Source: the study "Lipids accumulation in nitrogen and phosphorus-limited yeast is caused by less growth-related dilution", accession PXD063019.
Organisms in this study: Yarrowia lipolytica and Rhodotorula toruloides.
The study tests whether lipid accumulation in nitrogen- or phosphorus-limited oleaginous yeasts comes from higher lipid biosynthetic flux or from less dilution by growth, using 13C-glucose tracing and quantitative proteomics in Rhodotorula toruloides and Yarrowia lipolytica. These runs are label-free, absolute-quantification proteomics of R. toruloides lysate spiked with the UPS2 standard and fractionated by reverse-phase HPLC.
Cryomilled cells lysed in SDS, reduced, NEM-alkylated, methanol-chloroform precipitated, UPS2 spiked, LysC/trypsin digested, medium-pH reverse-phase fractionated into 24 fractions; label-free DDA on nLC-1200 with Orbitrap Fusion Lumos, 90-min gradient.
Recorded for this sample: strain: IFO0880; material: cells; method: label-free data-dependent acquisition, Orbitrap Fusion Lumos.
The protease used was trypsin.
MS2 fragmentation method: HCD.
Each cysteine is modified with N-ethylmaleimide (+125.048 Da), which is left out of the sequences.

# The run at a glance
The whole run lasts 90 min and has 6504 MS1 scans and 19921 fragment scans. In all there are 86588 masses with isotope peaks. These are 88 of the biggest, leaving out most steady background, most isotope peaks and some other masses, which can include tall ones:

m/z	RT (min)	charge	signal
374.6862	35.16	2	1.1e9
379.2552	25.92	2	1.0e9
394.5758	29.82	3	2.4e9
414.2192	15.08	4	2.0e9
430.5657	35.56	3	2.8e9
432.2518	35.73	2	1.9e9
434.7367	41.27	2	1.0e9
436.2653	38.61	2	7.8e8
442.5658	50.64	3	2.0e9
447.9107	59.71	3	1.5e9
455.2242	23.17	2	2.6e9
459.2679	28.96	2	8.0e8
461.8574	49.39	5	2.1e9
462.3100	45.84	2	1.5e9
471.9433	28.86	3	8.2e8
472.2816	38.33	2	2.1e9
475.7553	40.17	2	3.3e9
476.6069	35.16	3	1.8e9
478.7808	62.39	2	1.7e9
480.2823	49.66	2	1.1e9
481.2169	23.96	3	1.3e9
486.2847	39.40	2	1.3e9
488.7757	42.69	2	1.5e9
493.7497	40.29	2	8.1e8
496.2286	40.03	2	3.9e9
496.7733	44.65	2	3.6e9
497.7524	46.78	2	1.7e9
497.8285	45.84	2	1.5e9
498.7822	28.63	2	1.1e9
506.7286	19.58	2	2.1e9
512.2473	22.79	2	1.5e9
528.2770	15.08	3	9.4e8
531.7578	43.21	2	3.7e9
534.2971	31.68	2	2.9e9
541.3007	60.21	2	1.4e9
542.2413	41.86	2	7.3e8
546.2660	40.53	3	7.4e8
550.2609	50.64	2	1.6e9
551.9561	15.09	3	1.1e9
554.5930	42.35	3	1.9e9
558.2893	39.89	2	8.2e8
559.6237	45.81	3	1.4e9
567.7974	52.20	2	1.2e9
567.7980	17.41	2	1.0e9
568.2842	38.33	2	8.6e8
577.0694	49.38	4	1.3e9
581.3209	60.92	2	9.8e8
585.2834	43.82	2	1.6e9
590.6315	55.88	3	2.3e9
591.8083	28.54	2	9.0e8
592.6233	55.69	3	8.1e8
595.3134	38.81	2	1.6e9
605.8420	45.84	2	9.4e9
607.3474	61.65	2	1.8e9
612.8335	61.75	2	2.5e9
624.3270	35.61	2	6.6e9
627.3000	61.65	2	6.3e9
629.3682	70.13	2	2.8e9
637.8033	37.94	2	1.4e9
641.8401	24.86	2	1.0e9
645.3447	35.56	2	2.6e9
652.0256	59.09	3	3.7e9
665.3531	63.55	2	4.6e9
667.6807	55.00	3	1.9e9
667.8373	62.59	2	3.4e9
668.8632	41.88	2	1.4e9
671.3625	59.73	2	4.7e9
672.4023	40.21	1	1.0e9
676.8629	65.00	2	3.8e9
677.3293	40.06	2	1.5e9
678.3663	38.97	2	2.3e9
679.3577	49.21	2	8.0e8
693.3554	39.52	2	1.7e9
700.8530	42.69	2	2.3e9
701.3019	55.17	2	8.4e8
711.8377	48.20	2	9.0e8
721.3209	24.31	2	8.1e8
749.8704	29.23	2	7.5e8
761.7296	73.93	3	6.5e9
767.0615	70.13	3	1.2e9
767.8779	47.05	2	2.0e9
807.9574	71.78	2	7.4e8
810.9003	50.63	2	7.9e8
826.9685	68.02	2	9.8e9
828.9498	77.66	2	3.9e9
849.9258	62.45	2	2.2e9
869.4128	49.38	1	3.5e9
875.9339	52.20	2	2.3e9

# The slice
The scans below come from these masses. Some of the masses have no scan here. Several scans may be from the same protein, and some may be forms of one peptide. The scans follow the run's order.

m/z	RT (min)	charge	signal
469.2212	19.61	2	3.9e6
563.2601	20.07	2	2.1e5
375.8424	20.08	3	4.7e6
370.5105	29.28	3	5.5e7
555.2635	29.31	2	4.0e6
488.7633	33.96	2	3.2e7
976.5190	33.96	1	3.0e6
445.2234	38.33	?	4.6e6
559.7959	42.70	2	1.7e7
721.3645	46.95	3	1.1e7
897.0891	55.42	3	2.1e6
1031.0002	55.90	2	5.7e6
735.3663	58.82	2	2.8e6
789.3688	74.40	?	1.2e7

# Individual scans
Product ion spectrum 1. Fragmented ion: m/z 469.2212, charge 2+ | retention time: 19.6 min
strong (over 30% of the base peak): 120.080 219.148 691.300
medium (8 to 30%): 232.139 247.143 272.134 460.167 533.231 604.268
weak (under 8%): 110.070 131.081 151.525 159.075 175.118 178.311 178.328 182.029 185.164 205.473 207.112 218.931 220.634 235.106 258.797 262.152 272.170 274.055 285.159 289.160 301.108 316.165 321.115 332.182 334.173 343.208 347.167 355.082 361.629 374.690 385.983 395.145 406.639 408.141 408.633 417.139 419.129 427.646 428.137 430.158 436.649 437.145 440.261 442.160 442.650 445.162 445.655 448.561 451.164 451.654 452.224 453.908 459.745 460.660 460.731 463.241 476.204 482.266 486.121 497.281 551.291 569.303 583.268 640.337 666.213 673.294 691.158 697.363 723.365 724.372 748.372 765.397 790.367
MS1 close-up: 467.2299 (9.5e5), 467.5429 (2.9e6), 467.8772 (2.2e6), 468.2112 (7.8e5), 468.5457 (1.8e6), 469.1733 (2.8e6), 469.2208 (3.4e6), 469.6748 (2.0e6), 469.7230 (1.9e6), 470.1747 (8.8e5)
Candidate: FVSAGEDGR (confident, 99%)
Peaks accounted for: 691.300 y7, 219.148 a2, 120.080 F immonium, 533.231 y5, 247.143 b2, 604.268 y6, 232.139 y2, 175.118 y1, 790.367 y8, 347.167 y3, 673.294 y7-H2O, 334.173 b3, 316.165 b3-H2O, 476.204 y4, 131.081 SA-CO internal, 159.075 SA internal

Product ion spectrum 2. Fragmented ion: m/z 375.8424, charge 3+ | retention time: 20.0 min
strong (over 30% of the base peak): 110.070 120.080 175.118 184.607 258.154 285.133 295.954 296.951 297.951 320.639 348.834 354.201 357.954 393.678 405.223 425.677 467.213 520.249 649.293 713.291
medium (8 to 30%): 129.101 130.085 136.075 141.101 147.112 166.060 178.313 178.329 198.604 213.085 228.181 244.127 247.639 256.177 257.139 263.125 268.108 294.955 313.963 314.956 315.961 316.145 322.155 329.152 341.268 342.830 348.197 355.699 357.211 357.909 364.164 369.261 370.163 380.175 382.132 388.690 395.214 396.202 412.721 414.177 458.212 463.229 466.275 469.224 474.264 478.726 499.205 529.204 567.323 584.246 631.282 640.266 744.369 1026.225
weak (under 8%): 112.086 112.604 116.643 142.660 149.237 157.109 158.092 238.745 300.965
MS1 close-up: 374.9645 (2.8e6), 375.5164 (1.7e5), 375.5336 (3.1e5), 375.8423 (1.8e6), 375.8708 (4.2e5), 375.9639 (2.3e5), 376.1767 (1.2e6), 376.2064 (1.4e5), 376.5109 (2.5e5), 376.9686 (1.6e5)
Candidate: KFHEDFM(+15.99)R (confident, 99%)
Peaks accounted for: 110.070 H immonium, 649.293 y5-CH4SO, 405.223 y3-CH4SO, 120.080 F immonium, 320.639 b5-NH3++, 520.249 y4-CH4SO, 393.678 b6-H2O++, 258.154 y2-CH4SO, 175.118 y1, 467.213 y7-CH4SO++, 713.291 y5, 425.677 y6++, 499.205 y7++, 396.202 b3-NH3, 469.224 y3, 584.246 y4, 198.604 b3-NH3++, 322.155 y2, 640.266 b5-NH3, 529.204 FHED internal, 414.177 FHE internal, 370.163 parent-NH3+++, 329.152 b5++, 382.132 HED internal, 263.125 b4-NH3++, 395.214 b3-H2O, 158.092 y1-NH3, 157.109 y1-H2O, 112.086 R-NH3 immonium

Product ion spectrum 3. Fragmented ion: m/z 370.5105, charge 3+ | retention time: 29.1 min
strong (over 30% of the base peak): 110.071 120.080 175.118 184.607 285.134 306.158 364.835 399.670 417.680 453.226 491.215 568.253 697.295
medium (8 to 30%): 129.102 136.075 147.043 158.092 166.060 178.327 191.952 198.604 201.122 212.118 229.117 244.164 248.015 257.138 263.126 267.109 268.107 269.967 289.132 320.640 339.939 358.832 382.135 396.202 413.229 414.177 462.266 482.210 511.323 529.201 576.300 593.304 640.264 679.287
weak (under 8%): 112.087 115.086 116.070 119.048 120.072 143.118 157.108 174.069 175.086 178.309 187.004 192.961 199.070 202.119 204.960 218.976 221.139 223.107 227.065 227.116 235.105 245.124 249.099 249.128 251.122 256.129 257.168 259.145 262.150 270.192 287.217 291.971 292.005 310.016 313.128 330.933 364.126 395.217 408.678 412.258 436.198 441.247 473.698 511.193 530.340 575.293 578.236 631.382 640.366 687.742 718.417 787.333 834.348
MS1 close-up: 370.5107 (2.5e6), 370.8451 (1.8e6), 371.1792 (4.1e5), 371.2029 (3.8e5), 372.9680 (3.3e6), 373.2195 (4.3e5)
Against scan 2, the neutral mass is about 16.00 Da lighter. Shared peaks include scan 2's y1. Moved by the same mass, divided by the ion's charge: that scan's y2 to 306.158, y3 to 453.226, y4 to 568.253, y5 to 697.295, y6++ to 417.680.
Candidate: KFHEDFMR (confident, 99%)
Peaks accounted for: 697.295 y5, 417.680 y6++, 453.226 y3, 110.071 H immonium, 568.253 y4, 285.134 FH internal, 175.118 y1, 306.158 y2, 120.080 F immonium, 491.215 y7++, 364.835 parent-NH3+++, 257.138 FH-CO internal, 320.640 b5-NH3++, 679.287 y5-H2O, 396.202 b3-NH3, 482.210 y7-H2O++, 529.201 FHED internal, 289.132 y2-NH3, 158.092 y1-NH3, 267.109 HE internal, 263.126 b4-NH3++, 414.177 FHE internal, 198.604 b3-NH3++, 382.135 HED internal, 640.264 b5-NH3, 413.229 b3, 395.217 b3-H2O, 834.348 y6, 227.116 y3++, 157.108 y1-H2O, 787.333 b6-NH3, 364.126 HED-H2O internal, 436.198 y3-NH3, 259.145 b2-NH3, 249.099 HE-H2O internal, 408.678 y6-H2O++, 112.087 R-NH3 immonium

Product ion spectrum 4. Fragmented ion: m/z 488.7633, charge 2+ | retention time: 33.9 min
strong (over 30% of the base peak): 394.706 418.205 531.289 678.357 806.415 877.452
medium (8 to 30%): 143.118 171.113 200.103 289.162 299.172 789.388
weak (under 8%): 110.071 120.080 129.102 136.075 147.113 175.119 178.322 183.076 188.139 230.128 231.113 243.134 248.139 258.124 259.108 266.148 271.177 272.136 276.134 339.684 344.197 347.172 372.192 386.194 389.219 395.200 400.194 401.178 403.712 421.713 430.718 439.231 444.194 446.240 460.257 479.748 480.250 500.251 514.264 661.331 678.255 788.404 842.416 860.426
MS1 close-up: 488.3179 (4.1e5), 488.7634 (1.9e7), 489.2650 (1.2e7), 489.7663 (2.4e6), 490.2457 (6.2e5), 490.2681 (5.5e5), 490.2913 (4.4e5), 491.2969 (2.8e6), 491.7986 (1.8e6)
Candidate: VAQFIENR (confident, 99%)
Peaks accounted for: 678.357 y5, 394.706 y6-H2O++, 806.415 y6, 531.289 y4, 877.452 y7, 418.205 y3, 143.118 a2, 171.113 b2, 289.162 y2, 299.172 b3, 789.388 y6-NH3, 200.103 AQ internal, 175.119 y1, 403.712 y6++, 266.148 y4++, 446.240 b4, 788.404 y6-H2O, 395.200 y6-NH3++, 248.139 QF-CO internal, 276.134 QF internal, 400.194 y3-H2O, 860.426 y7-NH3, 347.172 AQF internal, 401.178 y3-NH3, 430.718 y7-NH3++, 272.136 y2-NH3, 661.331 y5-NH3, 271.177 a3, 120.080 F immonium, 439.231 y7++, 243.134 IE internal, 480.250 parent-NH3++, 339.684 y5++, 460.257 AQFI internal, 514.264 y4-NH3, 389.219 QFI internal

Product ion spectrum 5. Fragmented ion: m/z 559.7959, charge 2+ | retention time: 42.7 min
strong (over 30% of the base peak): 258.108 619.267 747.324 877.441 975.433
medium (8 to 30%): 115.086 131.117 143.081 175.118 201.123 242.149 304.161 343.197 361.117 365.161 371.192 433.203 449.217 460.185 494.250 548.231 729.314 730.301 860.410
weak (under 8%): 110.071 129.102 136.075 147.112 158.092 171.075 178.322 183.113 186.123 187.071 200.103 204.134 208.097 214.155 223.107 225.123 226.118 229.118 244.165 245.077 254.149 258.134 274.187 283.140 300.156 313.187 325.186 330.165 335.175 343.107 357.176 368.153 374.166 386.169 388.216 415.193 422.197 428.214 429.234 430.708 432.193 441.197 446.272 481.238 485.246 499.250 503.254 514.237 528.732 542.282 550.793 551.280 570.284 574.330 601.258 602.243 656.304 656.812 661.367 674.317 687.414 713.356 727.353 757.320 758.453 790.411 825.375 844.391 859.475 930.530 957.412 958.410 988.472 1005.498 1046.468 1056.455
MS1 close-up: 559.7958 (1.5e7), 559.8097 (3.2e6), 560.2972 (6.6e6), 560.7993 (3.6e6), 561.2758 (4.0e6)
Candidate: IQSELVNMGK (confident, 99%)
Peaks accounted for: 877.441 y8, 860.410 y8-NH3, 242.149 b2, 494.250 y9-H2O++, 449.217 y4, 225.123 b2-NH3, 988.472 y9-NH3, 661.367 y6, 790.411 y7, 430.708 y8-NH3++, 1005.498 y9, 550.793 parent-H2O++, 186.123 y2-H2O, 204.134 y2, 335.175 y3, 432.193 y4-NH3, 503.254 y9++, 551.280 parent-NH3++, 441.197 b4-NH3, 147.112 y1, 214.155 a2, 129.102 y1-H2O

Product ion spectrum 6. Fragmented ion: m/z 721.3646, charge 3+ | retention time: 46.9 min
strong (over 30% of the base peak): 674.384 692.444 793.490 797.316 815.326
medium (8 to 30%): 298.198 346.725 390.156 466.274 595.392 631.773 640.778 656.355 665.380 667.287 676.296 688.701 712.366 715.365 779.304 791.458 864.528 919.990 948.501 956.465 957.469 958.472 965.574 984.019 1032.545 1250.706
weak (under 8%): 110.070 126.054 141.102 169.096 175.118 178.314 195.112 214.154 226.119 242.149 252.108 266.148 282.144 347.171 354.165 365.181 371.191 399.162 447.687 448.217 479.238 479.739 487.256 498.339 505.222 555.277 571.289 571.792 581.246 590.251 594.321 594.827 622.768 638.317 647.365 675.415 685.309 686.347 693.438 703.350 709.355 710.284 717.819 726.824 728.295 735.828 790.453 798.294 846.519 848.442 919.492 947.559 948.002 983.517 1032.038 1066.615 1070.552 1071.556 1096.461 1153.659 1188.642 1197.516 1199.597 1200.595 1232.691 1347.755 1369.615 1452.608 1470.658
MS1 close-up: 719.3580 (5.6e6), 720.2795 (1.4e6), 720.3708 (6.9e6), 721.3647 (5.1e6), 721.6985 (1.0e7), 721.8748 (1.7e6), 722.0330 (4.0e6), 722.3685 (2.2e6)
Candidate: HNGGSSSTSPPSTTATPPPLLR (confident, 99%)
Peaks accounted for: 692.444 y6, 815.326 b9, 674.384 y13++, 793.490 y7, 797.316 b9-H2O, 346.725 y6++, 665.380 y13-H2O++, 864.528 y8, 715.365 parent-H2O+++, 595.392 y5, 676.296 b15-H2O++, 640.778 b14-H2O++, 1250.706 y12, 965.574 y9, 298.198 y5++, 252.108 b2, 1096.461 b12, 735.828 b16++, 1232.691 y12-H2O, 371.191 TATP internal, 728.295 b8, 1470.658 b16, 505.222 b11++, 1197.516 b13, 447.687 b10-H2O++, 399.162 b9-H2O++, 498.339 y4, 1153.659 y11, 590.251 b13-H2O++, 846.519 y8-H2O, 947.559 y9-H2O, 282.144 SPP internal, 1066.615 y10, 710.284 b8-H2O, 110.070 H immonium, 726.824 b16-H2O++, 175.118 y1, 555.277 PPSTTA internal, 675.415 y6-NH3, 685.309 b15++, 1347.755 y13, 195.112 PP internal, 798.294 b9-NH3

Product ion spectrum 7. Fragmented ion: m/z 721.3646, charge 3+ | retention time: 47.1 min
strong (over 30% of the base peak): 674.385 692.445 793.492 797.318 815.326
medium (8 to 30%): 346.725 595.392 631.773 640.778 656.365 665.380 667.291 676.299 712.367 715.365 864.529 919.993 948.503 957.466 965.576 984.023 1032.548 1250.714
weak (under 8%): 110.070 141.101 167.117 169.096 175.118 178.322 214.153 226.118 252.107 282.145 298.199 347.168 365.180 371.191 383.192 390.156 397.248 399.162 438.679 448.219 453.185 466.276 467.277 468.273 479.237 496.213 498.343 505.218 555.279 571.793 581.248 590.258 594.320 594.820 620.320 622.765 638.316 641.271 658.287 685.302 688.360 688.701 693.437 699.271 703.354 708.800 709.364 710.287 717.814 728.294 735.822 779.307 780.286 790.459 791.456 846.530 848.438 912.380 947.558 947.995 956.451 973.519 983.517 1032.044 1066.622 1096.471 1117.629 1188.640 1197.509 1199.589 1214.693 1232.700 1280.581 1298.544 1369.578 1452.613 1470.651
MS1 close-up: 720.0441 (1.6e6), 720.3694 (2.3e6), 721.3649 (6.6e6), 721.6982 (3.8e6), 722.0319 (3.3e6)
Same precursor as scan 6 and at about the same time. Recurring here: scan 6's y6, y6++, y7, y8, y9, y10, y12 and y13++.
Candidate: HNGGSSSTSPPSTTATPPPLLR (confident, 99%)
Peaks accounted for: 692.445 y6, 815.326 b9, 793.492 y7, 674.385 y13++, 797.318 b9-H2O, 346.725 y6++, 665.380 y13-H2O++, 864.529 y8, 715.365 parent-H2O+++, 676.299 b15-H2O++, 640.778 b14-H2O++, 595.392 y5, 965.576 y9, 1250.714 y12, 728.294 b8, 298.199 y5++, 1470.651 b16, 399.162 b9-H2O++, 505.218 b11++, 710.287 b8-H2O, 252.107 b2, 397.248 y7++, 947.558 y9-H2O, 282.145 SPP internal, 1197.509 b13, 1232.700 y12-H2O, 590.258 b13-H2O++, 735.822 b16++, 912.380 b10, 110.070 H immonium, 1066.622 y10, 498.343 y4, 371.191 TATP internal, 453.185 b5, 1096.471 b12, 641.271 b14-NH3++, 175.118 y1, 555.279 PPSTTA internal, 685.302 b15++, 383.192 TSPP internal, 496.213 b11-H2O++

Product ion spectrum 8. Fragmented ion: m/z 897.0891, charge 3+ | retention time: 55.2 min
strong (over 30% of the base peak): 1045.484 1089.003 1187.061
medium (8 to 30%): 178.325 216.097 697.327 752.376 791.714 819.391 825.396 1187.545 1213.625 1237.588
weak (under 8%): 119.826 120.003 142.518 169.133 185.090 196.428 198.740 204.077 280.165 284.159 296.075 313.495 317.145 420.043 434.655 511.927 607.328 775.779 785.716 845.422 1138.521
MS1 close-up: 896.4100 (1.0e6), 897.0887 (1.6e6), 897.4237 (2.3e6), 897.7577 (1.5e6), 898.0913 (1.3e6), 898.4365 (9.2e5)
Candidate: SQTPVSPSTDADQPGNFGSVEAWRR (fairly confident, 90%)
Peaks accounted for: 1187.061 y22++, 1045.484 y19++, 1089.003 y20++, 791.714 y22+++, 1237.588 y23++, 752.376 y13++, 216.097 b2, 825.396 y23+++, 317.145 b3, 284.159 PVS internal, 185.090 SP internal

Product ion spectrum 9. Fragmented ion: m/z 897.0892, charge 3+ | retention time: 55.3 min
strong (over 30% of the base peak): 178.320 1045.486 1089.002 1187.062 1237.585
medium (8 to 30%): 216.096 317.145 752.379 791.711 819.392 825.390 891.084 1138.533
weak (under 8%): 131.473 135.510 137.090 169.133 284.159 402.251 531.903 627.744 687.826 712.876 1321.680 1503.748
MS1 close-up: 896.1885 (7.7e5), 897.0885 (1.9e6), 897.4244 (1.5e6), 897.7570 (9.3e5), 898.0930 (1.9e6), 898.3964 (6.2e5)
Same precursor as scan 8 and at about the same time. Recurring here: scan 8's b3, y13++, y19++, y20++, y22++, y22+++, y23++ and y23+++.
Candidate: SQTPVSPSTDADQPGNFGSVEAWRR (fairly confident, 90%)
Peaks accounted for: 1187.062 y22++, 1045.486 y19++, 1089.002 y20++, 1237.585 y23++, 791.711 y22+++, 216.096 b2, 752.379 y13++, 1138.533 y21++, 825.390 y23+++, 317.145 b3, 891.084 parent-H2O+++, 284.159 PVS internal, 1503.748 y13

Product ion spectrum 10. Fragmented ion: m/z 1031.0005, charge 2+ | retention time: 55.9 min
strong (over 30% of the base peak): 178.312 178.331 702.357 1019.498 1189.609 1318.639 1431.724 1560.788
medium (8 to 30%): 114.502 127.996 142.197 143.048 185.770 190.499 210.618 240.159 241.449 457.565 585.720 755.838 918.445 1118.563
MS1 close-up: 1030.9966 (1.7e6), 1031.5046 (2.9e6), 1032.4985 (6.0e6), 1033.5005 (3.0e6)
Candidate: EASNVEIEAVTGDNASEVVK (fairly confident, 90%)
Peaks accounted for: 1019.498 y10, 1318.639 y13, 1189.609 y12, 1560.788 y15, 1431.724 y14, 918.445 y9, 1118.563 y11

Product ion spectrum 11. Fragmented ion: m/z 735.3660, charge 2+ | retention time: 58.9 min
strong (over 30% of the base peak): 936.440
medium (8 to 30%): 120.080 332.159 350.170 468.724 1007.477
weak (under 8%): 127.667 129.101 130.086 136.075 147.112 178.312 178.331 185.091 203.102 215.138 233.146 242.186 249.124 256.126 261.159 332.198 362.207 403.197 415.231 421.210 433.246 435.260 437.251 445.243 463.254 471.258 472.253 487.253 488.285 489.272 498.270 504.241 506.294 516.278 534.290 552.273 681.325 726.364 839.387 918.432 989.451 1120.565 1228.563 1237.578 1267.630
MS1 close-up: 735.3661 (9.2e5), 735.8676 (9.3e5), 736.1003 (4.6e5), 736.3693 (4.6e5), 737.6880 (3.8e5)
Candidate: TTFLAPGTEDYVR (confident, 99%)
Peaks accounted for: 936.440 y8, 1007.477 y9, 332.159 b3-H2O, 120.080 F immonium, 350.170 b3, 468.724 y8++, 1120.565 y10, 516.278 b5-H2O, 463.254 b4, 839.387 y7, 261.159 FL internal, 534.290 b5, 1267.630 y11, 504.241 y9++, 726.364 parent-H2O++, 435.260 a4, 185.091 b2-H2O, 918.432 y8-H2O, 437.251 y3, 506.294 a5, 136.075 Y immonium, 445.243 b4-H2O, 203.102 b2, 249.124 TF internal, 332.198 FLA internal, 552.273 y4, 362.207 TFL internal, 681.325 y5, 433.246 TFLA internal

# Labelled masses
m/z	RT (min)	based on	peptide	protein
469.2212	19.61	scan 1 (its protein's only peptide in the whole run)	FVSAGEDGR	WD40-repeat-containing domain protein (A0A2T0AHJ8) (rests on one peptide)
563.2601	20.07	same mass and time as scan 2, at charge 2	KFHEDFM(+15.99)R	Glutamate pyruvate transaminase (A0A0K3CM97)
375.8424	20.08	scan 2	KFHEDFM(+15.99)R	Glutamate pyruvate transaminase (A0A0K3CM97)
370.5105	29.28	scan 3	KFHEDFMR	Glutamate pyruvate transaminase (A0A0K3CM97)
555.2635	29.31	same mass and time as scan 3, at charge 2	KFHEDFMR	Glutamate pyruvate transaminase (A0A0K3CM97)
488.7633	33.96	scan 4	VAQFIENR	Glutamate pyruvate transaminase (A0A0K3CM97)
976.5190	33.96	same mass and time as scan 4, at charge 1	VAQFIENR	Glutamate pyruvate transaminase (A0A0K3CM97)
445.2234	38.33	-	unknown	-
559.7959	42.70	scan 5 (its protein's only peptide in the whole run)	IQSELVNMGK	FGENESH: predicted gene_6.95 protein (A0A0K3CFI4) (rests on one peptide)
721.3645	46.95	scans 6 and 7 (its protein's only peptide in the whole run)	HNGGSSSTSPPSTTATPPPLLR	BY PROTMAP: gi|342320177|gb|EGU12119.1| WD-repeat-containing protein [Rhodotorula glutinis ATCC 204091] (A0A0K3CR65) (rests on one peptide)
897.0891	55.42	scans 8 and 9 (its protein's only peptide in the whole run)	SQTPVSPSTDADQPGNFGSVEAWRR	FGENESH: predicted gene_2.654 protein (A0A0K3C7E4) (rests on one peptide)
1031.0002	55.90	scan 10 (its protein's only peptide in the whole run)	EASNVEIEAVTGDNASEVVK	Ornithine cyclodeaminase (A0A0K3CF91) (rests on one peptide)
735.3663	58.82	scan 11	TTFLAPGTEDYVR	Glutamate pyruvate transaminase (A0A0K3CM97)
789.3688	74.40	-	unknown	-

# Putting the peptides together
- Scans 2, 3, 4 and 11: 3 peptides of Glutamate pyruvate transaminase (FGENESH: predicted gene_10.293, A0A0K3CM97). These scans cover residues 176-183, 505-517 and 521-528 of its 531 residues.